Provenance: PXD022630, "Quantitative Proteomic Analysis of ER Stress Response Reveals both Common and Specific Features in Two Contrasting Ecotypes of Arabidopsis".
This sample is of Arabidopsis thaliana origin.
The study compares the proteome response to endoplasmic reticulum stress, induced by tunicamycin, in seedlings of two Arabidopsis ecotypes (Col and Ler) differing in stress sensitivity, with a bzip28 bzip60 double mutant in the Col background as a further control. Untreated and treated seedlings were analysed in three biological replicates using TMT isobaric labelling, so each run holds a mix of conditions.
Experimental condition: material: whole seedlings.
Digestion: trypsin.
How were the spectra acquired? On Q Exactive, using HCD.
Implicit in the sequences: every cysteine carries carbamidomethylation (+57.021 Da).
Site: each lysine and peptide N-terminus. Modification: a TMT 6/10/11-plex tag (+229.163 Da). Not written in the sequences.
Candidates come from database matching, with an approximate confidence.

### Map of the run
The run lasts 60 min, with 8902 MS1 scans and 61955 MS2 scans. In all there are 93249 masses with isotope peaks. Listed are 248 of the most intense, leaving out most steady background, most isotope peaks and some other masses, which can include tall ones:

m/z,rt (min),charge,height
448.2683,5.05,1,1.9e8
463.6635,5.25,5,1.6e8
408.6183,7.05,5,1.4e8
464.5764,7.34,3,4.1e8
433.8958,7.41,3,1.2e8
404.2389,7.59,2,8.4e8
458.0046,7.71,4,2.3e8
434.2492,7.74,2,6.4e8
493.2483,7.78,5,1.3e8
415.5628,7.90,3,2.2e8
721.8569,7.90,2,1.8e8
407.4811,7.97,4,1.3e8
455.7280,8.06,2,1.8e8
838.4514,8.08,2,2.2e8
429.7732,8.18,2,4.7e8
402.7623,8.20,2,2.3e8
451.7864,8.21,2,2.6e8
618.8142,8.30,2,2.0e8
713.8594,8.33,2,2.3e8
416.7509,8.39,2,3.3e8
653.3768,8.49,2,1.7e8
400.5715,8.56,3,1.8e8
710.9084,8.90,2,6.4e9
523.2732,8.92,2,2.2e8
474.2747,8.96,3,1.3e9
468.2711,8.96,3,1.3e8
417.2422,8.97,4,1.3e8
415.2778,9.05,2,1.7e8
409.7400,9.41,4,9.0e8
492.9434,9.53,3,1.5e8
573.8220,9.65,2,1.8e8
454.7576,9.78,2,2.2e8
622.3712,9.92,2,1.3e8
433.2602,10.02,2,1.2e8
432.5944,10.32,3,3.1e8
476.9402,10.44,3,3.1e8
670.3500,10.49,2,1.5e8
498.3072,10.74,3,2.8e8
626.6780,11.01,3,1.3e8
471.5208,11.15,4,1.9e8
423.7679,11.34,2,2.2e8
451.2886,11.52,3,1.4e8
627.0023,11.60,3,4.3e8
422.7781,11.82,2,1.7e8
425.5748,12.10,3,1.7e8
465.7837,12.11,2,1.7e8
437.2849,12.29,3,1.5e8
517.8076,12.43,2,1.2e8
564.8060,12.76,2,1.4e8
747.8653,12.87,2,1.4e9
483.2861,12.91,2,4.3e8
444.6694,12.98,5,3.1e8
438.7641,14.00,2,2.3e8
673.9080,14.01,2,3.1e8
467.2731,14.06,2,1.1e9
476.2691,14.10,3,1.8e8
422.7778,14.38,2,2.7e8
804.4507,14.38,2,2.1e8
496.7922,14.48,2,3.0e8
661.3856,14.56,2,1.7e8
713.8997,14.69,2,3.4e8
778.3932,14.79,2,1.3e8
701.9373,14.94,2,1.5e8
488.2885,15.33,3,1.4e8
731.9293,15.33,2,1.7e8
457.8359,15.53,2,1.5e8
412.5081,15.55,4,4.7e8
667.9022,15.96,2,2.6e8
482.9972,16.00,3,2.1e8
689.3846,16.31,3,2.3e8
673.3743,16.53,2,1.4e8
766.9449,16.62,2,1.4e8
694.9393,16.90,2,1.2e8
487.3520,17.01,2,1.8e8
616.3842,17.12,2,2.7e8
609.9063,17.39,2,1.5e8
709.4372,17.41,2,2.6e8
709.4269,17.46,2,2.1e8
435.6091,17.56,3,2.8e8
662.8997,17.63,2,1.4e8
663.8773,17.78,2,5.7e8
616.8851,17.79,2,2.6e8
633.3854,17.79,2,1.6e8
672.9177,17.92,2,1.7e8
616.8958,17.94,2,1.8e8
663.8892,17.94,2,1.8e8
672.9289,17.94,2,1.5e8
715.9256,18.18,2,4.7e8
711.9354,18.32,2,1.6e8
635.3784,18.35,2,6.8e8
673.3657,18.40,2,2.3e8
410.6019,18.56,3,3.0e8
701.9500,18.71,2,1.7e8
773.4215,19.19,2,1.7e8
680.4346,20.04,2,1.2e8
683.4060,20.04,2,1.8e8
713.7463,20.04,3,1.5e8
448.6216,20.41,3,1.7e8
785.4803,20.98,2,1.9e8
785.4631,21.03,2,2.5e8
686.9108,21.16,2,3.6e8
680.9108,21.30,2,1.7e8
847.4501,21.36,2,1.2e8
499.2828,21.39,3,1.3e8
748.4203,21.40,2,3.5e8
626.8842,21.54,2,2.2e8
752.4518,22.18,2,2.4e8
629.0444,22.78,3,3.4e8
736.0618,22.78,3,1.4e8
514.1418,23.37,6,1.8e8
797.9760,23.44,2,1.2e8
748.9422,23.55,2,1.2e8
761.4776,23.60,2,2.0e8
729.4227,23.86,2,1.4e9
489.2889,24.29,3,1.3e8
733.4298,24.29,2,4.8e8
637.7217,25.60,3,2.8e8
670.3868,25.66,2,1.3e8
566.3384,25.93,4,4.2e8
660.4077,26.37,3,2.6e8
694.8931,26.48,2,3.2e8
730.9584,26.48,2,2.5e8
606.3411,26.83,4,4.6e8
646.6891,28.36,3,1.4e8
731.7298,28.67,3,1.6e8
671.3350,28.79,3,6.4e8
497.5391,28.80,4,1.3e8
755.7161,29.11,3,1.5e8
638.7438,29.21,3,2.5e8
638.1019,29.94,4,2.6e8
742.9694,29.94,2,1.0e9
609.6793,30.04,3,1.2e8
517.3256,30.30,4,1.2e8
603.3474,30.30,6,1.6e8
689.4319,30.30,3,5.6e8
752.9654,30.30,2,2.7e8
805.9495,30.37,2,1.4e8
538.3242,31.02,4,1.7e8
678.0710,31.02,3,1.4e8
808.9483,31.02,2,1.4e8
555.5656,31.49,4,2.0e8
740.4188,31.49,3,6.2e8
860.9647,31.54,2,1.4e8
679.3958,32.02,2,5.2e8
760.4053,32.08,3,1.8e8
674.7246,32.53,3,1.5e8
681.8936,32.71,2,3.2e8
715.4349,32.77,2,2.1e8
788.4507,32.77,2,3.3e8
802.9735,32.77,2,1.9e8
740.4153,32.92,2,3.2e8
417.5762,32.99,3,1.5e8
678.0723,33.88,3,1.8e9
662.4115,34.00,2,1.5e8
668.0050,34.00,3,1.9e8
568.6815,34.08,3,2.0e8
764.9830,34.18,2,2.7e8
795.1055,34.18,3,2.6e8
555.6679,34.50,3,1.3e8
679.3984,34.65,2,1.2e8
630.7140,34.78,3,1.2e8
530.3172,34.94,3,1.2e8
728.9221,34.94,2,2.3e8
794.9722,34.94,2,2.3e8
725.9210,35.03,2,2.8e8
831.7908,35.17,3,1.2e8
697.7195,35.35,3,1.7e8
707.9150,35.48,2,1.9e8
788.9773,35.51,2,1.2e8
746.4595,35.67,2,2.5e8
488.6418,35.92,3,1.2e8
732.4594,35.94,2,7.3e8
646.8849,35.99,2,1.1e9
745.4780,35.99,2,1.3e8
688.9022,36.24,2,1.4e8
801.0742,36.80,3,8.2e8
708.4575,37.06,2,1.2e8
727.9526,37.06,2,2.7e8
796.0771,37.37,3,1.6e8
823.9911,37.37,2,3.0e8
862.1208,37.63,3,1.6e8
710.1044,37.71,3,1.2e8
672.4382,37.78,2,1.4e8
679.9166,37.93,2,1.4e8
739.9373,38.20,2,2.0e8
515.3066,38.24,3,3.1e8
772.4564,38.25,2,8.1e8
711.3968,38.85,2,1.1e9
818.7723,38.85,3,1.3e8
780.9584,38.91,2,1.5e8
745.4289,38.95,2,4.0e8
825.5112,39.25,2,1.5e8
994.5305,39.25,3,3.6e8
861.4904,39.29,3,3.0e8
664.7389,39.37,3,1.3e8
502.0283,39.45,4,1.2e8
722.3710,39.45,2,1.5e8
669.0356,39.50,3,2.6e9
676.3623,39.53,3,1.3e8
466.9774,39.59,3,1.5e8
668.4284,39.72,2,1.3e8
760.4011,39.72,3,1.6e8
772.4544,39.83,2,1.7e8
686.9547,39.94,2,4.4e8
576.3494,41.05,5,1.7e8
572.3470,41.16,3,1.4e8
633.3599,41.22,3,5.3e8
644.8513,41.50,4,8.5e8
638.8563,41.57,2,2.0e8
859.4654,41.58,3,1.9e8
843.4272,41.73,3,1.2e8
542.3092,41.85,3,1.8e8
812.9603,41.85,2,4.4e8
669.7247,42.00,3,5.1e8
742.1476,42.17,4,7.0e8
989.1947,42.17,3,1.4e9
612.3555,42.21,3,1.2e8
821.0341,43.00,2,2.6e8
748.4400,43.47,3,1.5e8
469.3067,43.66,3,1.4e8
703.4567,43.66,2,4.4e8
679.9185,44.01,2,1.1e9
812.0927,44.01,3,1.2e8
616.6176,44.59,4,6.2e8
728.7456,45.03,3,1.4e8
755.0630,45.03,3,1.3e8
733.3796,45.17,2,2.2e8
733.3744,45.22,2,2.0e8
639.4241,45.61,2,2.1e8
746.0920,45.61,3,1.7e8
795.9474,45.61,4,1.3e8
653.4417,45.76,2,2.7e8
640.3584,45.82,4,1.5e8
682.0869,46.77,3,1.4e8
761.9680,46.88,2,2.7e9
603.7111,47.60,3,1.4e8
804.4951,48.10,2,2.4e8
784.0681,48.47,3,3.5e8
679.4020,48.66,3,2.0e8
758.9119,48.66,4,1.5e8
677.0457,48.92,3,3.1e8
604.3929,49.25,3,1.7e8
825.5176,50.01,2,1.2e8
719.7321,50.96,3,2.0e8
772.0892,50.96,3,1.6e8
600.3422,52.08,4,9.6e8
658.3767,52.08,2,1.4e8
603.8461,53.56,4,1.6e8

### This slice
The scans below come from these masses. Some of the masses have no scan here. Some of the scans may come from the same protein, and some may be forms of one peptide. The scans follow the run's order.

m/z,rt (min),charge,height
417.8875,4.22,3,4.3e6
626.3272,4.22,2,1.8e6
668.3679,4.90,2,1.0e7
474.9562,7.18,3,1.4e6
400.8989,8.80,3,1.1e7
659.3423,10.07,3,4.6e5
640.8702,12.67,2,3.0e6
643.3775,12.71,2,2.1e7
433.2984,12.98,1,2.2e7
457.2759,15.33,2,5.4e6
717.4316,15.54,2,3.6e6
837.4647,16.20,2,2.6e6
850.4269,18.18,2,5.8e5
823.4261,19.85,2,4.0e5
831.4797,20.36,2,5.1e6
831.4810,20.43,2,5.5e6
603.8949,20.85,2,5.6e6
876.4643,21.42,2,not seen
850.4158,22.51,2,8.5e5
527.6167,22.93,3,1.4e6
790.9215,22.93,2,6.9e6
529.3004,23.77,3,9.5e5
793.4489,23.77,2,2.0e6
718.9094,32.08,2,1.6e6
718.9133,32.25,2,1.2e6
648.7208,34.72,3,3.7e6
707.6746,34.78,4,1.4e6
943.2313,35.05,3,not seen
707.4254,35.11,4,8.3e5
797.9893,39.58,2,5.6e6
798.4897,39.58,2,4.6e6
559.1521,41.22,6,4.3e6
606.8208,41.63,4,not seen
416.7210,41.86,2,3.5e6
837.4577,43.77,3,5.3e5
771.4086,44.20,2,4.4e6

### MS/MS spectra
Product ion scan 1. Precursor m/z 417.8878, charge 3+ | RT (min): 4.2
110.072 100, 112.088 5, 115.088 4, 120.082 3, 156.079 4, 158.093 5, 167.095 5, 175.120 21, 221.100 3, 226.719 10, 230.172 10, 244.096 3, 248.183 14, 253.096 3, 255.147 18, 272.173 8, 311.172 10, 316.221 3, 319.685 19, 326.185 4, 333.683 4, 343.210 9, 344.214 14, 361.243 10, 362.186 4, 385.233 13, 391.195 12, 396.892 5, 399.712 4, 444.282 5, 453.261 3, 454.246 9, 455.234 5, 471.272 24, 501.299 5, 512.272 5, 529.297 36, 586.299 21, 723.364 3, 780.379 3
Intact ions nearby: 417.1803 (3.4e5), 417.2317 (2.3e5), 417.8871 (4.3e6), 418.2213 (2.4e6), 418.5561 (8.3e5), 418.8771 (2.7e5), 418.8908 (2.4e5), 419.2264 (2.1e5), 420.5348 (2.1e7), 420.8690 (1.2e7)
Top candidate: NQGHDQAPR
ID confidence: 99%
Source protein: Calmodulin-like protein 12 (CML12, P25071)
Annotation: 110.072 is immonium H; 112.088 is immonium R-NH3; 158.093 is y1-NH3; 175.120 is y1; 230.172 is whole tag; 244.096 is int DQ; 253.096 is int HD; 255.147 is y2-NH3; 272.173 is y2; 316.221 is a1; 326.185 is y3-NH3; 333.683 is b4^2+; 343.210 is y3; 344.214 is b1; 362.186 is y6^2+; 391.195 is b5^2+; 444.282 is a2; 453.261 is y4-H2O; 454.246 is y4-NH3; 455.234 is b6^2+; 471.272 is y4; 501.299 is a3; 512.272 is b3-NH3; 529.297 is b3; 586.299 is y5; 723.364 is y6; 780.379 is y7

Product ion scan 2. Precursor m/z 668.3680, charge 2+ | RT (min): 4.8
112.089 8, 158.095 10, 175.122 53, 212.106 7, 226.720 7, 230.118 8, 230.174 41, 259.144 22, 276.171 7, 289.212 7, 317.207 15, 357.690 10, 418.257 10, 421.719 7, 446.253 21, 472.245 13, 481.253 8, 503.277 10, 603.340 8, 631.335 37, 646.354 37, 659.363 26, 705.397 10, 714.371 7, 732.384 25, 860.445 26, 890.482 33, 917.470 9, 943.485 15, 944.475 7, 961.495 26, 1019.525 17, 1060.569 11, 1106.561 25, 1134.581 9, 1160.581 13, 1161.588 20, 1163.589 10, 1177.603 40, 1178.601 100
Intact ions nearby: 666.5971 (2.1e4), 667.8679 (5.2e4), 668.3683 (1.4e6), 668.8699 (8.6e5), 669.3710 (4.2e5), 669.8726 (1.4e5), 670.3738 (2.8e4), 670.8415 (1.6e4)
Top candidate: SEGQTQTVTR
ID confidence: 99%
Source protein: hypothetical protein (AXX17_At1g50880, A0A178WKB3)
Annotation: 112.089 is immonium R-NH3; 158.095 is y1-NH3; 175.122 is y1; 212.106 is int QT-H2O; 230.118 is int QT; 230.174 is whole tag; 259.144 is y2-NH3; 276.171 is y2; 289.212 is a1; 317.207 is b1; 418.257 is a2; 446.253 is b2; 503.277 is b3; 603.340 is a4; 631.335 is b4; 659.363 is precursor-H2O^2+; 705.397 is y6; 714.371 is b5-H2O; 732.384 is b5; 860.445 is b6; 890.482 is y8; 943.485 is b7-H2O; 944.475 is b7-NH3; 961.495 is b7; 1019.525 is y9; 1060.569 is b8

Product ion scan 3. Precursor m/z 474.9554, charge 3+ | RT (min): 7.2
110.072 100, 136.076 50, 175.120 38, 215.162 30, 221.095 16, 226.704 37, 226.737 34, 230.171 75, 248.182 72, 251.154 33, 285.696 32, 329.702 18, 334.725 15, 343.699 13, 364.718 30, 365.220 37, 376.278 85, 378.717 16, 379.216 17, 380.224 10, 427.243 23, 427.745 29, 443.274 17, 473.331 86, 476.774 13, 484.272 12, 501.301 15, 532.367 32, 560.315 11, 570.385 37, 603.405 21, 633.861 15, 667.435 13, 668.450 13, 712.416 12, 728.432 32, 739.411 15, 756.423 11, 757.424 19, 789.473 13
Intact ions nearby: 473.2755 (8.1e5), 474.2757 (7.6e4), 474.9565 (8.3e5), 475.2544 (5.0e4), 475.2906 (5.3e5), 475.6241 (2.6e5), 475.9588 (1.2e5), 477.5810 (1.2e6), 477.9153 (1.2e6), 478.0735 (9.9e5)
Top candidate: RDPSAPPPK
ID confidence: 90%
Source protein: Pentatricopeptide repeat-containing protein At1g10270 (GRP23, Q9SY69)
Annotation: 230.171 is whole tag; 251.154 is b2^2+; 285.696 is y3^2+; 376.278 is y1; 378.717 is b5^2+; 427.243 is b6^2+; 473.331 is y2; 484.272 is b2-NH3; 501.301 is b2; 570.385 is y3; 667.435 is y4; 728.432 is a5; 756.423 is b5

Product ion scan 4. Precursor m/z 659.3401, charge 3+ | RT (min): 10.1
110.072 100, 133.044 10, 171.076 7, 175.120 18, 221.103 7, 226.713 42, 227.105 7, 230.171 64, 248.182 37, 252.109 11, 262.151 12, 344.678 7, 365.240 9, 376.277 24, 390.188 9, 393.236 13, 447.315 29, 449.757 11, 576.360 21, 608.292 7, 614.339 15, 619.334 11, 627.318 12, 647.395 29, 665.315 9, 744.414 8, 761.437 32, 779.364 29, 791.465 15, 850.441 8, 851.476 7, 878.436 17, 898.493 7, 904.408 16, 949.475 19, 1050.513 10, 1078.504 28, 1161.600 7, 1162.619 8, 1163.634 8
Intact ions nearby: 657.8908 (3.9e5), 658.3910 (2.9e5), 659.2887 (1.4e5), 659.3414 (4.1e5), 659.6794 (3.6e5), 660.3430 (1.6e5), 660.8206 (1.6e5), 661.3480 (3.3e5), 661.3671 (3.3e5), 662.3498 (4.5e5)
Top candidate: YPECVAEHNAEAK
ID confidence: 99%
Source protein: Alpha-(1,4)-fucosyltransferase (FUT13, Q9C8W3)
Annotation: 110.072 is immonium H; 133.044 is immonium C(cam); 227.105 is int PE; 230.171 is whole tag; 252.109 is int HN; 365.240 is a1; 376.277 is y1; 393.236 is b1; 447.315 is y2; 449.757 is y6^2+; 576.360 is y3; 608.292 is b8^2+; 619.334 is b3; 647.395 is y4; 665.315 is b9^2+; 744.414 is y5-NH3; 761.437 is y5; 779.364 is b4; 850.441 is a5; 878.436 is b5; 898.493 is y6; 949.475 is b6; 1050.513 is a7; 1078.504 is b7

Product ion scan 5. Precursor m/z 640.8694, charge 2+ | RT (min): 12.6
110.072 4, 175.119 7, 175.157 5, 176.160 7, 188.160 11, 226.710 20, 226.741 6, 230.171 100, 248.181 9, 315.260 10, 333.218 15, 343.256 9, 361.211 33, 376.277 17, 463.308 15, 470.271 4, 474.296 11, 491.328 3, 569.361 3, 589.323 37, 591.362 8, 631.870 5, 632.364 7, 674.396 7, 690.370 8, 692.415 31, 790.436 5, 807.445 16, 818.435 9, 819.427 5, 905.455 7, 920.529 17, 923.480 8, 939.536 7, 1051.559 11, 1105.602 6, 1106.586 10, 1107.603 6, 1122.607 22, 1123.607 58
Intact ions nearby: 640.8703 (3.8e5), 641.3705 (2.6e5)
Top candidate: MIDTQSK
ID confidence: 90%
Source protein: Calmodulin-like protein 12 (CML12, P25071)
Annotation: 230.171 is whole tag; 333.218 is a1; 361.211 is b1; 376.277 is y1; 463.308 is y2; 474.296 is b2; 589.323 is b3; 591.362 is y3; 674.396 is y4-H2O; 690.370 is b4; 692.415 is y4; 790.436 is a5; 807.445 is y5; 818.435 is b5; 819.427 is b5 iso1; 905.455 is b6; 920.529 is y6

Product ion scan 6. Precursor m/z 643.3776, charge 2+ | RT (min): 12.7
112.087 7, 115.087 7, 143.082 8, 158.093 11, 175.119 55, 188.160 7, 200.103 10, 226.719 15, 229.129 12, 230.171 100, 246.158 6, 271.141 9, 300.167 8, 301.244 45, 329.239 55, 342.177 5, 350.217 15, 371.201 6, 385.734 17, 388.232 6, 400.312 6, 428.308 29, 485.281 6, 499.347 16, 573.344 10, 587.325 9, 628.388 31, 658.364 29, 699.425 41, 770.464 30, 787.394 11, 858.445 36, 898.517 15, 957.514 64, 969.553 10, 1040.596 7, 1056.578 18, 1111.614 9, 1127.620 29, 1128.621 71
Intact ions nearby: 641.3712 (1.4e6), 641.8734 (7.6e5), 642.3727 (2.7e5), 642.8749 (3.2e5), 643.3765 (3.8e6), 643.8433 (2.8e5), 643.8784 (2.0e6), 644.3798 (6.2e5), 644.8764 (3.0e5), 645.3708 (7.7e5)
Top candidate: VVAEAAQAAAR
ID confidence: 90%
Source protein: Nodulin-related protein 2 (At1g13930, Q9XI93)
Annotation: 112.087 is immonium R-NH3; 115.087 is int AA-CO; 143.082 is int AA; 158.093 is y1-NH3; 175.119 is y1; 200.103 is int AQ; 229.129 is y2-NH3; 230.171 is whole tag; 246.158 is y2; 271.141 is int AAQ; 300.167 is y3-NH3; 301.244 is a1; 329.239 is b1; 342.177 is int AAQA; 371.201 is y4-NH3; 388.232 is y4; 400.312 is a2; 428.308 is b2; 499.347 is b3; 587.325 is y6; 628.388 is b4; 658.364 is y7; 699.425 is b5; 770.464 is b6; 858.445 is y9; 898.517 is b7; 957.514 is y10; 969.553 is b8; 1040.596 is b9

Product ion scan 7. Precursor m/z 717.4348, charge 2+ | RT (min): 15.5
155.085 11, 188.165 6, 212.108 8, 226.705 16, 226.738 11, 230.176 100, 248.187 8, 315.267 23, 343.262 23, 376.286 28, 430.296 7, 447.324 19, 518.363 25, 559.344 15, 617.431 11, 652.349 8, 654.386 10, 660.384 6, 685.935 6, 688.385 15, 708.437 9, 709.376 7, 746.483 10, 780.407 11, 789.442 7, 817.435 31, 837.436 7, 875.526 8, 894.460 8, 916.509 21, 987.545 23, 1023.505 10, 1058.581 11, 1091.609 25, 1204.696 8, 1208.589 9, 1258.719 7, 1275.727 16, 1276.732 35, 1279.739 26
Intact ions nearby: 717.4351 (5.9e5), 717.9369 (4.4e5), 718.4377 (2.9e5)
Top candidate: ISEEEVAAK
ID confidence: 99%
Source protein: F16A14.27 (Q9LMF3)
Annotation: 230.176 is whole tag; 315.267 is a1; 343.262 is b1; 376.286 is y1; 430.296 is b2; 447.324 is y2; 518.363 is y3; 559.344 is b3; 617.431 is y4; 660.384 is a4; 688.385 is b4; 708.437 is precursor-H2O^2+; 746.483 is y5; 789.442 is a5; 817.435 is b5; 875.526 is y6; 916.509 is b6; 987.545 is b7; 1058.581 is b8; 1091.609 is y8

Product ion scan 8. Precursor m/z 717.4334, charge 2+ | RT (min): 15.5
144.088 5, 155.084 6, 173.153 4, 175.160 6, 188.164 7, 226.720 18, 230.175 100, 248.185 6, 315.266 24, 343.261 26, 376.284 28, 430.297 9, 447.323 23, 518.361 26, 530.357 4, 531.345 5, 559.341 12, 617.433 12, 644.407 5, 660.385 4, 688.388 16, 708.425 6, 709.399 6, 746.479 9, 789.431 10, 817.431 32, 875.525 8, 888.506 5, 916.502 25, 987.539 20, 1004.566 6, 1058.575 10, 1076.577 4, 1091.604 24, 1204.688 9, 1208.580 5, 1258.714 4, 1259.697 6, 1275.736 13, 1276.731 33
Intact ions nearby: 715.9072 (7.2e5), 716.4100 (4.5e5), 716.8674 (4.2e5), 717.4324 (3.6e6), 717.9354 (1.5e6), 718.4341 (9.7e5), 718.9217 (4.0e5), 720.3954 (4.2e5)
The same precursor as scan 7 and at about the same time. Recurring here: scan 7's b8, y1, y2, y3, y4, y5, y6 and y8.
Top candidate: ISEEEVAAK
ID confidence: 99%
Source protein: F16A14.27 (Q9LMF3)
Annotation: 230.175 is whole tag; 315.266 is a1; 343.261 is b1; 376.284 is y1; 430.297 is b2; 447.323 is y2; 518.361 is y3; 531.345 is a3; 559.341 is b3; 617.433 is y4; 660.385 is a4; 688.388 is b4; 708.425 is precursor-H2O^2+; 746.479 is y5; 789.431 is a5; 817.431 is b5; 875.525 is y6; 888.506 is a6; 916.502 is b6; 987.539 is b7; 1004.566 is y7; 1058.575 is b8; 1091.604 is y8

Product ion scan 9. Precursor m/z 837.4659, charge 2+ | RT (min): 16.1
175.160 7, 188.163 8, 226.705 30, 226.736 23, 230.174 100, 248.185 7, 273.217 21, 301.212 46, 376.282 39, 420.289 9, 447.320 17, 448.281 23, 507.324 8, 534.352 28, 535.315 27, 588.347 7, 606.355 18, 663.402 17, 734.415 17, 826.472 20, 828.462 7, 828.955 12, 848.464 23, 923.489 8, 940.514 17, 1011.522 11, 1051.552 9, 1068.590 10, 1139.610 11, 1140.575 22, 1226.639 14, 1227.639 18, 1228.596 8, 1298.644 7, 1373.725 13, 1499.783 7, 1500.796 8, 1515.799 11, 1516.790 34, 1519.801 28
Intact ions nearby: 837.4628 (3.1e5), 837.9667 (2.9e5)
Top candidate: AFSAQNYESAK
ID confidence: 99%
Source protein: Protein NCA1 (NCA1, Q9M2V1)
Annotation: 230.174 is whole tag; 273.217 is a1; 301.212 is b1; 376.282 is y1; 420.289 is a2; 447.320 is y2; 448.281 is b2; 507.324 is a3; 534.352 is y3; 535.315 is b3; 588.347 is b4-H2O; 606.355 is b4; 663.402 is y4; 734.415 is b5; 826.472 is y5; 828.462 is precursor-H2O^2+; 828.955 is precursor-NH3^2+; 848.464 is b6; 923.489 is y6-NH3; 940.514 is y6; 1011.522 is b7; 1051.552 is y7-NH3; 1068.590 is y7; 1139.610 is y8; 1140.575 is b8; 1226.639 is y9; 1227.639 is y9 iso1; 1298.644 is b10; 1373.725 is y10

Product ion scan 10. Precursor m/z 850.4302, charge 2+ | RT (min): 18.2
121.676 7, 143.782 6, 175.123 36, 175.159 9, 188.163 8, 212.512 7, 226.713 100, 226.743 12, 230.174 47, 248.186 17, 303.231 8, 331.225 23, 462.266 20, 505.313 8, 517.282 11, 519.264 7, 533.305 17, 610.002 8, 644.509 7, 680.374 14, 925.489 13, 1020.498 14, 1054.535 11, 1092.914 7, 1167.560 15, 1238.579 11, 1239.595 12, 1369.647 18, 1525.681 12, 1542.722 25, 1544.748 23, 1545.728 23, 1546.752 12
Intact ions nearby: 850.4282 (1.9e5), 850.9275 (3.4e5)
Top candidate: TMAFSSAEEAAAER
ID confidence: 99%
Source protein: Pentatricopeptide repeat-containing protein At1g10270 (GRP23, Q9SY69)
Annotation: 175.123 is y1; 230.174 is whole tag; 303.231 is a1; 331.225 is b1; 462.266 is b2; 505.313 is a3; 517.282 is y5; 533.305 is b3; 680.374 is b4; 925.489 is b7; 1020.498 is y10; 1054.535 is b8; 1167.560 is y11; 1238.579 is y12; 1239.595 is y12 iso1; 1369.647 is y13

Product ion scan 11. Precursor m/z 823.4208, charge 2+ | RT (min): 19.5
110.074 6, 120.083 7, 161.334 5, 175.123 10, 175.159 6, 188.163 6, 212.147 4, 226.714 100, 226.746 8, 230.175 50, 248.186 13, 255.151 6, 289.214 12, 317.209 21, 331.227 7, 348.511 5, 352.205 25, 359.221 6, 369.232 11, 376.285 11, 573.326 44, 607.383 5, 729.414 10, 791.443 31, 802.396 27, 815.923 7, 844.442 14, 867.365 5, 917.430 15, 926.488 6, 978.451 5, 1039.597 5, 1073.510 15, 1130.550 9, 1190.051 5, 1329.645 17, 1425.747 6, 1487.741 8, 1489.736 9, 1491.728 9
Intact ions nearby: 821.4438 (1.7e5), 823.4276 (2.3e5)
Top candidate: SPSLDDGGDGFPPR
ID confidence: 99%
Source protein: hypothetical protein (AXX17_At1g50880, A0A178WKB3)
Annotation: 120.083 is immonium F; 175.123 is y1; 230.175 is whole tag; 255.151 is y2-NH3; 289.214 is a1; 317.209 is b1; 352.205 is y3-NH3; 369.232 is y3; 573.326 is y5; 729.414 is b5; 802.396 is y8; 844.442 is b6; 917.430 is y9; 1073.510 is b9; 1329.645 is y13

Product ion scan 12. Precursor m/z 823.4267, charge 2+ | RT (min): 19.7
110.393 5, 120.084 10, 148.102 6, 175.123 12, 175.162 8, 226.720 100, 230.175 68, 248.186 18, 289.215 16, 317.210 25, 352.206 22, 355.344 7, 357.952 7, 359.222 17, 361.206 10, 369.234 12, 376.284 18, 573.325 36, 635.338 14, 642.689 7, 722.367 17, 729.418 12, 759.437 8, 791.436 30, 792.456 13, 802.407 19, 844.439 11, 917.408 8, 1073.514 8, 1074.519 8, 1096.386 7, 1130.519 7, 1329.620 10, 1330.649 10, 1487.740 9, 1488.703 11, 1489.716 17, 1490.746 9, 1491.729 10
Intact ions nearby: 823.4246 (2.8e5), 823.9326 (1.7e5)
The same precursor as scan 11 and at about the same time. Shared peaks include scan 11's b5, b6, b9, y1, y3, y5, y8 and y13.
Top candidate: SPSLDDGGDGFPPR
ID confidence: 90%
Source protein: hypothetical protein (AXX17_At1g50880, A0A178WKB3)
Annotation: 120.084 is immonium F; 175.123 is y1; 230.175 is whole tag; 289.215 is a1; 317.210 is b1; 352.206 is y3-NH3; 369.234 is y3; 573.325 is y5; 729.418 is b5; 802.407 is y8; 844.439 is b6; 917.408 is y9; 1073.514 is b9; 1074.519 is b9 iso1; 1130.519 is b10; 1329.620 is y13

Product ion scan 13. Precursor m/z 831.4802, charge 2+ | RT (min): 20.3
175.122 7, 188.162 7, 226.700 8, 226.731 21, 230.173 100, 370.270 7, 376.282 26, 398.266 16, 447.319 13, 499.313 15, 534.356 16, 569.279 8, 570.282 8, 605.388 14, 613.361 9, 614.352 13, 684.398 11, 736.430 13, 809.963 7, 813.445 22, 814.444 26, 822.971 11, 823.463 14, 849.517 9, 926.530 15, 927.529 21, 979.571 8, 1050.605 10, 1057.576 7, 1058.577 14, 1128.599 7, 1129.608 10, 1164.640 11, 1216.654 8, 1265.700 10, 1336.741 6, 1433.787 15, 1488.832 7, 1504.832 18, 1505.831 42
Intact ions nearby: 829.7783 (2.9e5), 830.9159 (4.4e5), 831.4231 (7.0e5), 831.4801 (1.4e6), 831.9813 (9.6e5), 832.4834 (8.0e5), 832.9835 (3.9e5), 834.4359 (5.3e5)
Top candidate: PATNAELMASAK
ID confidence: 99%
Source protein: Nodulin-related protein 2 (At1g13930, Q9XI93) (or a close relative)
Annotation: 230.173 is whole tag; 370.270 is a2; 376.282 is y1; 398.266 is b2; 447.319 is y2; 499.313 is b3; 534.356 is y3; 605.388 is y4; 613.361 is b4; 684.398 is b5; 736.430 is y5; 813.445 is b6; 822.971 is precursor-NH3^2+; 823.463 is precursor-NH3^2+ iso1; 849.517 is y6; 926.530 is b7; 1057.576 is b8; 1128.599 is b9

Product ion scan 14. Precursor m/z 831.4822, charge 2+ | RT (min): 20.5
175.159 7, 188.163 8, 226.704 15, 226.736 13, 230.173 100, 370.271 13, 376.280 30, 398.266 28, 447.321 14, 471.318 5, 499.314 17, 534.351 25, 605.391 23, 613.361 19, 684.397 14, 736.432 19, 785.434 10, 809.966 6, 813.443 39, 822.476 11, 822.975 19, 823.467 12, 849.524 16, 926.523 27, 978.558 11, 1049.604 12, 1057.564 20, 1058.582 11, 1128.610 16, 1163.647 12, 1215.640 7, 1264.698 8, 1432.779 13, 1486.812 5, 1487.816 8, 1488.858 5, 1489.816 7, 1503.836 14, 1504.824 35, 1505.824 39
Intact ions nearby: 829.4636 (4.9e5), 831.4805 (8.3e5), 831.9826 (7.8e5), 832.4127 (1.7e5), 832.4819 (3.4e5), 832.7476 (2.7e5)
The same precursor as scan 13 and at about the same time. Recurring here: scan 13's b8, b9, y1, y2, y3, y4, y5 and y6.
Top candidate: PATNAELMASAK
ID confidence: 99%
Source protein: Nodulin-related protein 2 (At1g13930, Q9XI93) (or a close relative)
Annotation: 230.173 is whole tag; 370.271 is a2; 376.280 is y1; 398.266 is b2; 447.321 is y2; 471.318 is a3; 499.314 is b3; 534.351 is y3; 605.391 is y4; 613.361 is b4; 684.397 is b5; 736.432 is y5; 813.443 is b6; 822.476 is precursor-H2O^2+; 822.975 is precursor-NH3^2+; 823.467 is precursor-NH3^2+ iso1; 849.524 is y6; 926.523 is b7; 978.558 is y7; 1049.604 is y8; 1057.564 is b8; 1058.582 is b8 iso1; 1128.610 is b9; 1163.647 is y9; 1215.640 is b10; 1264.698 is y10

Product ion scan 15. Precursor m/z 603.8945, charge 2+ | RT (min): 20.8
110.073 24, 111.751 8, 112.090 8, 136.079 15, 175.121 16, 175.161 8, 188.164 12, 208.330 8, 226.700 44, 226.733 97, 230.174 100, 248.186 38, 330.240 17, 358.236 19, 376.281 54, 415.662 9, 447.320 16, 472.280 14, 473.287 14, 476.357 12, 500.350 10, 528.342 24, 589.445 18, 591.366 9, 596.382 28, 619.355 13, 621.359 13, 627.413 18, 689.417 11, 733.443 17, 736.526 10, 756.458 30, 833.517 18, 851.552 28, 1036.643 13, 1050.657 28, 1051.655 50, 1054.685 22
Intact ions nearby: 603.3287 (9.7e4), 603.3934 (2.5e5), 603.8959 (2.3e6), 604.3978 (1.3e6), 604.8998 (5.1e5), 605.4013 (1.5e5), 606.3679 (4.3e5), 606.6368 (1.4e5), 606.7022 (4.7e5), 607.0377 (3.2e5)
Top candidate: not identified

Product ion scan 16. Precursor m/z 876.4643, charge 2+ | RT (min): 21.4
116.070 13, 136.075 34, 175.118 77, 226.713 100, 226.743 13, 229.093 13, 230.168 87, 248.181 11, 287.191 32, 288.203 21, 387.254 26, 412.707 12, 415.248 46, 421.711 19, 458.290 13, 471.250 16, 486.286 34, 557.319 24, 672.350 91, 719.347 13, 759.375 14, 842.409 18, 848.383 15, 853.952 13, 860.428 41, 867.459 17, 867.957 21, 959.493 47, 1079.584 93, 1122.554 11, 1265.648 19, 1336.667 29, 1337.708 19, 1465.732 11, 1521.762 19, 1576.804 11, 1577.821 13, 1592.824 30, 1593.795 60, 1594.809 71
Top candidate: GQAADSTVYNNLIR isolated at M+1
ID confidence: 90%
Source protein: Pentatricopeptide repeat-containing protein At1g10270 (GRP23, Q9SY69)
Annotation: 136.075 is immonium Y; 175.118 is y1; 229.093 is int NN; 230.168 is whole tag; 287.191 is b1; 288.203 is y2; 387.254 is a2; 415.248 is b2; 458.290 is a3; 486.286 is b3; 557.319 is b4; 672.350 is b5; 759.375 is b6; 842.409 is b7-H2O; 860.428 is b7; 867.459 is precursor-NH3^2+; 867.957 is precursor-NH3^2+ iso1; 959.493 is b8; 1079.584 is y9; 1122.554 is b9; 1265.648 is y11; 1336.667 is y12; 1576.804 is b13; 1577.821 is b13 iso1

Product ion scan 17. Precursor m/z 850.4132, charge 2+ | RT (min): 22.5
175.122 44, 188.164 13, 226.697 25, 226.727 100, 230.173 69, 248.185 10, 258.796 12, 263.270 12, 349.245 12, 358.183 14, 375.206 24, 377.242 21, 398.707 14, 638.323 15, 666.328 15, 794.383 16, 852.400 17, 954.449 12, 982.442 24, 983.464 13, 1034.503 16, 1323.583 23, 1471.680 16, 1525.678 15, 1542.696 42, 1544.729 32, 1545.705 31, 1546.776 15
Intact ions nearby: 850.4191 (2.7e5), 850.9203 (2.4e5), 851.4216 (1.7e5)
Top candidate: FCEQGMLTEAER
ID confidence: 99%
Source protein: Pentatricopeptide repeat-containing protein At1g10270 (GRP23, Q9SY69)
Annotation: 175.122 is y1; 230.173 is whole tag; 349.245 is a1; 358.183 is y3-NH3; 375.206 is y3; 377.242 is b1; 638.323 is a3; 666.328 is b3; 794.383 is b4; 954.449 is a6; 982.442 is b6; 1034.503 is y9; 1323.583 is y11; 1525.678 is b11

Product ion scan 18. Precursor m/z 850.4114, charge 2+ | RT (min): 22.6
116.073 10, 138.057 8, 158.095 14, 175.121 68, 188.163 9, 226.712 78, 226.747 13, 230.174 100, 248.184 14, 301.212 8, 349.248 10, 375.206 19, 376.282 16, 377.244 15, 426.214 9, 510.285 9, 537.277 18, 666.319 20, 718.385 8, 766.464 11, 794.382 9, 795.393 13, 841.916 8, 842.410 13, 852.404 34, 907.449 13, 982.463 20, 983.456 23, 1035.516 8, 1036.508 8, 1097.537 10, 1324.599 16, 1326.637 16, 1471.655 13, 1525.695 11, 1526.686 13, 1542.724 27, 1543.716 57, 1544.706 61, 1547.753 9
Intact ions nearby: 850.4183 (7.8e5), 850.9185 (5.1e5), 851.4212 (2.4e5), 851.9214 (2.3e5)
Same precursor as scan 17 and at about the same time. The peaks in common include scan 17's b1, b3, b4, b11, y1 and y3.
Top candidate: FCEQGMLTEAER
ID confidence: 99%
Source protein: Pentatricopeptide repeat-containing protein At1g10270 (GRP23, Q9SY69)
Annotation: 158.095 is y1-NH3; 175.121 is y1; 230.174 is whole tag; 349.248 is a1; 375.206 is y3; 377.244 is b1; 537.277 is b2; 666.319 is b3; 718.385 is y6; 794.382 is b4; 1525.695 is b11; 1526.686 is b11 iso1

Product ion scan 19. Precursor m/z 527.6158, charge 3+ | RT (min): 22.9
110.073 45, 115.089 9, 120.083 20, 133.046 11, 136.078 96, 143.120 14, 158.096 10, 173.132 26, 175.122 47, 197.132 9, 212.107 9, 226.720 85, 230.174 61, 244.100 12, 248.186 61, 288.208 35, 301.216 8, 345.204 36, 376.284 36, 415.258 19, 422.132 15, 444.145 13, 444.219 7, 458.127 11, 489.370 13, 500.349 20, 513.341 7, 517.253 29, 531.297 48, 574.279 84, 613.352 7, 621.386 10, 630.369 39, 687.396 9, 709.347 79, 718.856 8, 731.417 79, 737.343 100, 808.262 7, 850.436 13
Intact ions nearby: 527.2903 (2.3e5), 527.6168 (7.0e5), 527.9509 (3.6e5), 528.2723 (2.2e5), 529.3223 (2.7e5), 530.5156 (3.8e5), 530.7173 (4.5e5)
Top candidate: N[+0.9840]GDGYITVNELR
ID confidence: 99%
Source protein: Calmodulin-like protein 12 (CML12, P25071)
Annotation: 136.078 is immonium Y; 158.096 is y1-NH3; 175.122 is y1; 230.174 is whole tag; 244.100 is int NE; 288.208 is y2; 345.204 is b1; 444.219 is int TVNE; 517.253 is b3; 531.297 is y4; 574.279 is b4; 630.369 is y5; 709.347 is a5; 731.417 is y6; 737.343 is b5; 850.436 is b6

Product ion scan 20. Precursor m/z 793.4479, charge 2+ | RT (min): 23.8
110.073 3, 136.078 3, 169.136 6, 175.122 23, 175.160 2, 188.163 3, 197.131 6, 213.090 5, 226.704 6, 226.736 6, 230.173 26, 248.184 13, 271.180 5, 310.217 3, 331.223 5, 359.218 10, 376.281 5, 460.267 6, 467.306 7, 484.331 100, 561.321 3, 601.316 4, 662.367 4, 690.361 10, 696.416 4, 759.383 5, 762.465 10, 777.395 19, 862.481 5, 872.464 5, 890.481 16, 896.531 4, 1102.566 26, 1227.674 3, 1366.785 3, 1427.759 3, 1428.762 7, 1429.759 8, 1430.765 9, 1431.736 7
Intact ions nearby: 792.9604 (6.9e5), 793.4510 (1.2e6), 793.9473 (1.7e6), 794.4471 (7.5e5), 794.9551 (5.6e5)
Top candidate: ETTESLPDPVLR
ID confidence: 99%
Source protein: Ubiquitin carboxyl-terminal hydrolase 8 (UBP8, Q9C585)
Annotation: 169.136 is int PV-CO; 175.122 is y1; 197.131 is int PV; 213.090 is int PD; 230.173 is whole tag; 271.180 is y2-NH3; 310.217 is int PVL; 331.223 is a1; 359.218 is b1; 460.267 is b2; 467.306 is y4-NH3; 484.331 is y4; 561.321 is b3; 662.367 is a4; 690.361 is b4; 696.416 is y6; 759.383 is b5-H2O; 777.395 is b5; 862.481 is a6; 872.464 is b6-H2O; 890.481 is b6; 896.531 is y8; 1102.566 is b8; 1227.674 is y11

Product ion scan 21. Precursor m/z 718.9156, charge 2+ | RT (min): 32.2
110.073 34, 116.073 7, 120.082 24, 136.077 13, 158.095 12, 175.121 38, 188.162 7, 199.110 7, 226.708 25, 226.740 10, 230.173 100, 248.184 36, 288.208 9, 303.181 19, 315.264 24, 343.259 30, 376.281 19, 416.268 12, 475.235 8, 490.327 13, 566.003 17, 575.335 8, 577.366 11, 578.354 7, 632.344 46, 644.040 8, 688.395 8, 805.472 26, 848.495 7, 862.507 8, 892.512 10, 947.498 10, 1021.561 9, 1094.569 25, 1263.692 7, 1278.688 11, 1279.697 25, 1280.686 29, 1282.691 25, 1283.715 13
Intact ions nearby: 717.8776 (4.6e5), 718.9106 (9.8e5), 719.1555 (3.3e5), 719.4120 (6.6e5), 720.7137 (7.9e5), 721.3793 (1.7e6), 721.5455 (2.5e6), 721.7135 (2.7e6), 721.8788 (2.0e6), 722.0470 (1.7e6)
Top candidate: IFSLDSEQLR
ID confidence: 99%
Source protein: Ubiquitin carboxyl-terminal hydrolase 8 (UBP8, Q9C585)
Annotation: 120.082 is immonium F; 158.095 is y1-NH3; 175.121 is y1; 230.173 is whole tag; 288.208 is y2; 315.264 is a1; 343.259 is b1; 416.268 is y3; 490.327 is b2; 577.366 is b3; 632.344 is y5; 805.472 is b5; 892.512 is b6; 947.498 is y8; 1021.561 is b7; 1094.569 is y9

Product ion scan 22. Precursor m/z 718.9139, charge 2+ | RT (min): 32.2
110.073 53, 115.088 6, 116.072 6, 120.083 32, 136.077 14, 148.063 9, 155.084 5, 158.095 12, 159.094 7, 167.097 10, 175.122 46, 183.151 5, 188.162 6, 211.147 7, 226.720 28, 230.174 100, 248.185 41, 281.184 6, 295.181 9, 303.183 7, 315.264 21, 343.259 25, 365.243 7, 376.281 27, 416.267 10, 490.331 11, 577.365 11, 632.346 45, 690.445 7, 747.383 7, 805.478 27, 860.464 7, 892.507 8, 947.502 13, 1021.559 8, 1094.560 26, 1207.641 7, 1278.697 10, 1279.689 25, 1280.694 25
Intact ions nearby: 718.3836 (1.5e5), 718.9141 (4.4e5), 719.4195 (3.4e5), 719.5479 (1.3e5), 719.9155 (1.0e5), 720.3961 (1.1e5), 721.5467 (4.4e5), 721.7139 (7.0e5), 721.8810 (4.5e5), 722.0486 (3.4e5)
The same precursor as scan 21 and at about the same time. Shared peaks include scan 21's b5, b6, b7, y1, y3, y5, y8 and y9.
Top candidate: IFSLDSEQLR
ID confidence: 99%
Source protein: Ubiquitin carboxyl-terminal hydrolase 8 (UBP8, Q9C585)
Annotation: 120.083 is immonium F; 158.095 is y1-NH3; 175.122 is y1; 230.174 is whole tag; 315.264 is a1; 343.259 is b1; 416.267 is y3; 490.331 is b2; 577.365 is b3; 632.346 is y5; 690.445 is b4; 747.383 is y6; 805.478 is b5; 860.464 is y7; 892.507 is b6; 947.502 is y8; 1021.559 is b7; 1094.560 is y9

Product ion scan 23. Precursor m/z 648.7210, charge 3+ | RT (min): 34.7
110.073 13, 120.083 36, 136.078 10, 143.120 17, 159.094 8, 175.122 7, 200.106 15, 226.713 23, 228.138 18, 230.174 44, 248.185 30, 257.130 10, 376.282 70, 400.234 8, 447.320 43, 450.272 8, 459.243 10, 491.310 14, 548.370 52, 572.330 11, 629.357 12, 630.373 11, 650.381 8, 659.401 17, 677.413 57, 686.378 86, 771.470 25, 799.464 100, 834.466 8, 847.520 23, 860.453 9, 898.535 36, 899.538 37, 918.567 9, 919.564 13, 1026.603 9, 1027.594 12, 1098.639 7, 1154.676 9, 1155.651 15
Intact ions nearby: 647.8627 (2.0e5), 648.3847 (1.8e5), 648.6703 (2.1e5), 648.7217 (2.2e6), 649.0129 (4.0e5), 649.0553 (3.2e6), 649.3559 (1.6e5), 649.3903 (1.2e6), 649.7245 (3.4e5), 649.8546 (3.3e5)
Top candidate: DNLGGLVQAGIETAK
ID confidence: 99%
Source protein: C-terminal processing peptidase (AT9943_LOCUS21450, A0A7G2FE25)
Annotation: 200.106 is int QA; 228.138 is int NL; 230.174 is whole tag; 257.130 is int QAG; 376.282 is y1; 447.320 is y2; 459.243 is b2; 548.370 is y3; 572.330 is b3; 629.357 is b4; 659.401 is y4-H2O; 677.413 is y4; 686.378 is b5; 771.470 is a6; 799.464 is b6; 847.520 is y6; 898.535 is b7; 899.538 is b7 iso1; 918.567 is y7; 1026.603 is b8; 1027.594 is b8 iso1

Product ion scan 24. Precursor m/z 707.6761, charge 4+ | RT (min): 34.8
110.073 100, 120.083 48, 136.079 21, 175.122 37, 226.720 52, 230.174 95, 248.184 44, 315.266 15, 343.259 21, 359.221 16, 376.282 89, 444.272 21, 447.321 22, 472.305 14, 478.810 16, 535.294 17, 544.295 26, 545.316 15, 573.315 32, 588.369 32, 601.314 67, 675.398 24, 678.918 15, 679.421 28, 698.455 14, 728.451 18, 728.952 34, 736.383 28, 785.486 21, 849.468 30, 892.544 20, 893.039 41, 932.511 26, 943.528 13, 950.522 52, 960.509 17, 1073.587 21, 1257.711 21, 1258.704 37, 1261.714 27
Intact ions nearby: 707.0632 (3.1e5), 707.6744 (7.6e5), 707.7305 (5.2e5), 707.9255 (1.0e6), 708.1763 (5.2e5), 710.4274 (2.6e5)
Top candidate: GQPSKPFVGVLSAGINAASPN[+0.9840]K
ID confidence: 90%
Source protein: Maltose/maltodextrin-binding periplasmic protein (malE, P0AEX9, Escherichia coli)
Annotation: 120.083 is immonium F; 230.174 is whole tag; 376.282 is y1; 478.810 is b5^2+; 588.369 is y3; 675.398 is y4; 678.918 is b9^2+; 728.451 is b10^2+; 892.544 is b14^2+; 893.039 is b14^2+ iso1

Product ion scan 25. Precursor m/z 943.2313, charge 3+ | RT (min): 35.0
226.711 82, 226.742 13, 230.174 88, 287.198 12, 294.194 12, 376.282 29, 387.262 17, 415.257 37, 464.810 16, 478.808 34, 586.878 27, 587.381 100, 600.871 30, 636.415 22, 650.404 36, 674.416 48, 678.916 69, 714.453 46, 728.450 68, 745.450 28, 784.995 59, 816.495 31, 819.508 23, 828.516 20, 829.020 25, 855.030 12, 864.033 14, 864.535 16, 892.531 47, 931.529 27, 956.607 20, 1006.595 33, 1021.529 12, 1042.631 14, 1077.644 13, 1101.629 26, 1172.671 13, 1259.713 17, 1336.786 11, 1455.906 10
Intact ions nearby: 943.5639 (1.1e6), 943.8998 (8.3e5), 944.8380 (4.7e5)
Same neutral mass as scan 24, in a different charge state and at about the same time. A modification may sit on another residue here, which would move the fragments between the two sites. Recurring here: scan 24's b5^2+, b9^2+, b10^2+, b14^2+ and y1.
Top candidate: GQPSKPFVGVLSAGIN[+0.9840]AASPNK
ID confidence: 99%
Source protein: Maltose/maltodextrin-binding periplasmic protein (malE, P0AEX9, Escherichia coli)
Annotation: 230.174 is whole tag; 287.198 is b1; 294.194 is y3^2+; 376.282 is y1; 387.262 is a2; 415.257 is b2; 478.808 is b5^2+; 587.381 is y3; 600.871 is b7^2+; 650.404 is b8^2+; 674.416 is y4; 678.916 is b9^2+; 728.450 is b10^2+; 745.450 is y5; 784.995 is b11^2+; 816.495 is y6; 819.508 is b12-H2O^2+; 828.516 is b12^2+; 829.020 is b12^2+ iso1; 855.030 is b13-H2O^2+; 864.033 is b13^2+; 864.535 is b13^2+ iso1; 892.531 is b14^2+; 931.529 is y7; 956.607 is b5; 1006.595 is b16^2+; 1077.644 is b18^2+; 1101.629 is y9; 1172.671 is y10; 1259.713 is y11; 1455.906 is b10

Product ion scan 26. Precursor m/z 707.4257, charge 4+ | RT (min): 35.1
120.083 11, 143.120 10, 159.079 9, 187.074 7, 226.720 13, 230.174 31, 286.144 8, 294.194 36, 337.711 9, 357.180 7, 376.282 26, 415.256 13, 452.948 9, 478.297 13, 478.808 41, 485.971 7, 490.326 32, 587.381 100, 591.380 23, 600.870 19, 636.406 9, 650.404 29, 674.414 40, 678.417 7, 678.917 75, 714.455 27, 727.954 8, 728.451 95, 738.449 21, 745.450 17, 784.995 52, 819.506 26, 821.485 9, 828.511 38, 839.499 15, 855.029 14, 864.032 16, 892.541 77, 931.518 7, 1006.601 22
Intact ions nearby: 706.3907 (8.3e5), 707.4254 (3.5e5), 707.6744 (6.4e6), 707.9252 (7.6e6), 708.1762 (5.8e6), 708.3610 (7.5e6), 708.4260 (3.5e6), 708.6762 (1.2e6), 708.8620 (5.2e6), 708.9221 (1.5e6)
Against scan 25, the neutral mass is about 1.00 Da lighter. Shared peaks include that scan's b12^2+, b13^2+, b14^2+, y1, y3, y3^2+, y4 and y5.
Top candidate: GQPSKPFVGVLSAGINAASPNK
ID confidence: 99%
Source protein: Maltose/maltodextrin-binding periplasmic protein (malE, P0AEX9, Escherichia coli)
Annotation: 120.083 is immonium F; 159.079 is int SA; 230.174 is whole tag; 294.194 is y3^2+; 337.711 is y4^2+; 376.282 is y1; 415.256 is b2; 478.808 is b5^2+; 490.326 is y2; 587.381 is y3; 600.870 is b7^2+; 650.404 is b8^2+; 674.414 is y4; 678.917 is b9^2+; 728.451 is b10^2+; 745.450 is y5; 784.995 is b11^2+; 819.506 is b12-H2O^2+; 828.511 is b12^2+; 855.029 is b13-H2O^2+; 864.032 is b13^2+; 892.541 is b14^2+

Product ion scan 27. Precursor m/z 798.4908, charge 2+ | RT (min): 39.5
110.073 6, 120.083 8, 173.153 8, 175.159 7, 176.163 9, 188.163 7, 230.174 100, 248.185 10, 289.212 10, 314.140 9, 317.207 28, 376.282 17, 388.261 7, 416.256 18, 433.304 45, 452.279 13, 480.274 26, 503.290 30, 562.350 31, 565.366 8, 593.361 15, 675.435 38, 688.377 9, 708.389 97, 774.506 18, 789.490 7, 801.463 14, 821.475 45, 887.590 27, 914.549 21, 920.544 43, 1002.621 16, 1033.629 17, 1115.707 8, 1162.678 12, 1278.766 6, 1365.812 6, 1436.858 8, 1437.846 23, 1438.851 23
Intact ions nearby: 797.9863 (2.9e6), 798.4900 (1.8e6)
Top candidate: SYLDLVIEGK isolated at M+1
ID confidence: 99%
Source protein: 26S proteasome non-ATPase regulatory subunit 7 homolog A (RPN8A, O24412)
Annotation: 230.174 is whole tag; 289.212 is a1; 317.207 is b1; 376.282 is y1; 433.304 is y2; 452.279 is a2; 480.274 is b2; 562.350 is y3; 565.366 is a3; 593.361 is b3; 675.435 is y4; 708.389 is b4; 774.506 is y5; 821.475 is b5; 887.590 is y6; 920.544 is b6; 1002.621 is y7; 1033.629 is b7; 1115.707 is y8; 1162.678 is b8; 1278.766 is y9

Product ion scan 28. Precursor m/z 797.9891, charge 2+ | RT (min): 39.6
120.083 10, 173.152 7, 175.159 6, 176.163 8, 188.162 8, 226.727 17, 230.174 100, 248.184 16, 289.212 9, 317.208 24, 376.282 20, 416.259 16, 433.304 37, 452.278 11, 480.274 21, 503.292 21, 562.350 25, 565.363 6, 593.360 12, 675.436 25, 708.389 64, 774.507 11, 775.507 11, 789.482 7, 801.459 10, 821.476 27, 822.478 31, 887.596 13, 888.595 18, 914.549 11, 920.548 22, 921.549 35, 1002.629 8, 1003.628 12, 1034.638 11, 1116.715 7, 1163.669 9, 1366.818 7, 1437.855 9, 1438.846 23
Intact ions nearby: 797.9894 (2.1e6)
Top candidate: SYLDLVIEGK
ID confidence: 99%
Source protein: 26S proteasome non-ATPase regulatory subunit 7 homolog A (RPN8A, O24412)
Annotation: 230.174 is whole tag; 289.212 is a1; 317.208 is b1; 376.282 is y1; 433.304 is y2; 452.278 is a2; 480.274 is b2; 562.350 is y3; 565.363 is a3; 593.360 is b3; 675.436 is y4; 708.389 is b4; 774.507 is y5; 789.482 is precursor-NH3^2+; 821.476 is b5; 887.596 is y6; 920.548 is b6; 1002.629 is y7

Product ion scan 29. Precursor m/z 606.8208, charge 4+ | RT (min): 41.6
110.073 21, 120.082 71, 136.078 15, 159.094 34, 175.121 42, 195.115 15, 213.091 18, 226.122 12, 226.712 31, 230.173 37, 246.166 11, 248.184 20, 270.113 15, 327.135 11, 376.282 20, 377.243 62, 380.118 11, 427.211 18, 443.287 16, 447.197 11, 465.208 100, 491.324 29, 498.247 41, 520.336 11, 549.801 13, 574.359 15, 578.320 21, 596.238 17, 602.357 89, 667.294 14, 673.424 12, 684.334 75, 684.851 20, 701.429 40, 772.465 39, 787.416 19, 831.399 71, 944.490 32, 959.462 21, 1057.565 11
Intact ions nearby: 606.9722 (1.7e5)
Top candidate: FPQVAAT[-18.0106]GDGPDIIFWAHDR
ID confidence: 60%
Lower-ranked matches: FPQVAATGD[-18.0106]GPDIIFWAHDR (20%); FPQVAATGDGPD[-18.0106]IIFWAHDR (5%)
Too few site-determining ions to place the modification firmly.
Source protein: Maltose/maltodextrin-binding periplasmic protein (malE, P0AEX9, Escherichia coli)
Annotation, assuming the first: 110.073 is immonium H; 120.082 is immonium F; 159.094 is immonium W; 175.121 is y1; 213.091 is int PD; 226.122 is int PQ; 230.173 is whole tag; 270.113 is int DGP; 327.135 is int AT[-18.0106]GD; 377.243 is b1; 427.211 is y3; 498.247 is y4; 574.359 is a3; 602.357 is b3; 667.294 is y5-NH3; 673.424 is a4; 684.334 is y5; 701.429 is b4; 772.465 is b5; 831.399 is y6; 944.490 is y7; 1057.565 is y8

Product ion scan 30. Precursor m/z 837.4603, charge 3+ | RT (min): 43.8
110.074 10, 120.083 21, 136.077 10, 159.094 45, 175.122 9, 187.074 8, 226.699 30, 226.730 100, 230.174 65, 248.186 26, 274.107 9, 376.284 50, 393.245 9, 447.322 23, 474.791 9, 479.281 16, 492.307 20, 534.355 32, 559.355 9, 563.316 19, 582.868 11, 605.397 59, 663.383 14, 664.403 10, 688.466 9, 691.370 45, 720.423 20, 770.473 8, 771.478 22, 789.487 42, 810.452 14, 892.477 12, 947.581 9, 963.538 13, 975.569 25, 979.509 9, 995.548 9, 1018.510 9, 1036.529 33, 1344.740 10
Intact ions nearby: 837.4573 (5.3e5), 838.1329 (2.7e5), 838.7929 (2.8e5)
Top candidate: YVLPSWLGESIGSGDGESAK
ID confidence: 99%
Source protein: Anaphase-promoting complex subunit 1 (APC1, Q9FFF9)
Annotation: 136.077 is immonium Y; 159.094 is immonium W; 187.074 is int GE; 230.174 is whole tag; 274.107 is int GES; 376.284 is y1; 393.245 is b1; 447.322 is y2; 492.307 is b2; 534.355 is y3; 605.397 is b3; 720.423 is y5; 771.478 is b5-H2O; 789.487 is b5; 892.477 is y7; 947.581 is a6; 975.569 is b6; 979.509 is y8; 1018.510 is y9-H2O; 1036.529 is y9

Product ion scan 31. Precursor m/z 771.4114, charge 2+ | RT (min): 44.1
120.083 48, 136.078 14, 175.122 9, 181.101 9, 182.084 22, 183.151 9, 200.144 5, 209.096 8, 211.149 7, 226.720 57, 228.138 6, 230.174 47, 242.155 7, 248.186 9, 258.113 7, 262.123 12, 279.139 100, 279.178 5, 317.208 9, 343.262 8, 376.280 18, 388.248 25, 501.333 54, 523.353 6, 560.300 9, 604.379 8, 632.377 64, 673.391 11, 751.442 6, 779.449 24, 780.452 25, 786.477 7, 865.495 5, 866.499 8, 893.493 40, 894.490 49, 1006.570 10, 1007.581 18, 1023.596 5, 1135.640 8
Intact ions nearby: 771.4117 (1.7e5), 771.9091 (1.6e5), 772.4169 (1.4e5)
Top candidate: SALMFNLQEPY
ID confidence: 99%
Source protein: Maltose/maltodextrin-binding periplasmic protein (malE, P0AEX9, Escherichia coli)
Annotation: 120.083 is immonium F; 136.078 is immonium Y; 182.084 is y1; 200.144 is int NL-CO; 228.138 is int NL; 230.174 is whole tag; 242.155 is int LQ; 258.113 is int QE; 262.123 is int FN; 279.139 is y2; 317.208 is b1; 388.248 is b2; 501.333 is b3; 604.379 is a4; 632.377 is b4; 751.442 is a5; 779.449 is b5; 865.495 is a6; 893.493 is b6; 1006.570 is b7

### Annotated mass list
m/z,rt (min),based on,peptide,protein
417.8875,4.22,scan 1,NQGHDQAPR,CML12
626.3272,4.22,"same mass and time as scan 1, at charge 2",NQGHDQAPR,CML12
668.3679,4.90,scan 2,SEGQTQTVTR,hypothetical protein (A0A178WKB3)
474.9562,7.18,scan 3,RDPSAPPPK,GRP23
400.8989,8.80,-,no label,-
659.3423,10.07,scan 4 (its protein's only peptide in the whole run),YPECVAEHNAEAK,FUT13 (rests on one peptide)
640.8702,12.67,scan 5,MIDTQSK,CML12
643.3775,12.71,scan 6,VVAEAAQAAAR,At1g13930
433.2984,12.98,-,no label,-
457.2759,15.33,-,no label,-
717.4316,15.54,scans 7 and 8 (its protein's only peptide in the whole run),ISEEEVAAK,F16A14.27 (Q9LMF3) (rests on one peptide)
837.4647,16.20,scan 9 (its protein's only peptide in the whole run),AFSAQNYESAK,NCA1 (rests on one peptide)
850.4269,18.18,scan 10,TMAFSSAEEAAAER,GRP23
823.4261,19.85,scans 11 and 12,SPSLDDGGDGFPPR,hypothetical protein (A0A178WKB3)
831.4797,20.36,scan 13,PATNAELMASAK,At1g13930 (or a close relative)
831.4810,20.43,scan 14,PATNAELMASAK,At1g13930 (or a close relative)
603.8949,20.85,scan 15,no label,-
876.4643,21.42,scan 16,GQAADSTVYNNLIR isolated at M+1,GRP23
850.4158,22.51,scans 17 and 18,FCEQGMLTEAER,GRP23
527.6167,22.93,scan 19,N[+0.9840]GDGYITVNELR,CML12
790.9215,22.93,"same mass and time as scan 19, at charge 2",N[+0.9840]GDGYITVNELR,CML12
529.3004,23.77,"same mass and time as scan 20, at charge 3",ETTESLPDPVLR,UBP8
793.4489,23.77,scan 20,ETTESLPDPVLR,UBP8
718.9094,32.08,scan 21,IFSLDSEQLR,UBP8
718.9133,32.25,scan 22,IFSLDSEQLR,UBP8
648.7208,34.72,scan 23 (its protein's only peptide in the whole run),DNLGGLVQAGIETAK,C-terminal processing peptidase (A0A7G2FE25) (rests on one peptide)
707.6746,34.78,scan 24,GQPSKPFVGVLSAGINAASPN[+0.9840]K,malE
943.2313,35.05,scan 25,GQPSKPFVGVLSAGIN[+0.9840]AASPNK,malE
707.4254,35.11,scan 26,GQPSKPFVGVLSAGINAASPNK,malE
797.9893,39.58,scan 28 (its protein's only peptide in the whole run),SYLDLVIEGK,RPN8A (rests on one peptide)
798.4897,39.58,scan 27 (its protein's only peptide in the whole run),SYLDLVIEGK isolated at M+1,RPN8A (rests on one peptide)
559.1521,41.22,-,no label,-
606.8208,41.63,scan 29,FPQVAAT[-18.0106]GDGPDIIFWAHDR (site uncertain),malE
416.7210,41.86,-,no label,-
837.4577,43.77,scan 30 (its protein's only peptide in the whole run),YVLPSWLGESIGSGDGESAK,APC1 (rests on one peptide)
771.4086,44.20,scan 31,SALMFNLQEPY,malE

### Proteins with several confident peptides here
- Scans 1, 5 and 19: 3 peptides of Calmodulin-like protein 12 (CML12, P25071). These scans cover residues 76-84, 202-213 and 256-262 of its 324 residues.
- Scans 2, 11 and 12: 2 peptides of hypothetical protein (AXX17_At1g50880, A0A178WKB3). These scans cover residues 70-79 and 95-108 of its 154 residues.
- Scans 3, 10, 16, 17 and 18: 4 peptides of Pentatricopeptide repeat-containing protein At1g10270 (GRP23, Q9SY69). These scans cover residues 87-100, 118-126, 282-295 and 446-457 of its 913 residues.
- Scans 6, 13 and 14: 2 peptides of Nodulin-related protein 2 (At1g13930, Q9XI93). These scans cover residues 34-56 of its 155 residues. 1 of the peptides could also come from a close relative.
- Scans 20, 21 and 22: 2 peptides of Ubiquitin carboxyl-terminal hydrolase 8 (UBP8, Q9C585). These scans cover residues 176-185 and 647-658 of its 871 residues.
- Scans 24, 25, 26, 29 and 31: 3 peptides of Maltose/maltodextrin-binding periplasmic protein (malE, P0AEX9, Escherichia coli). These scans cover residues 73-92, 171-181 and 278-299 of its 396 residues.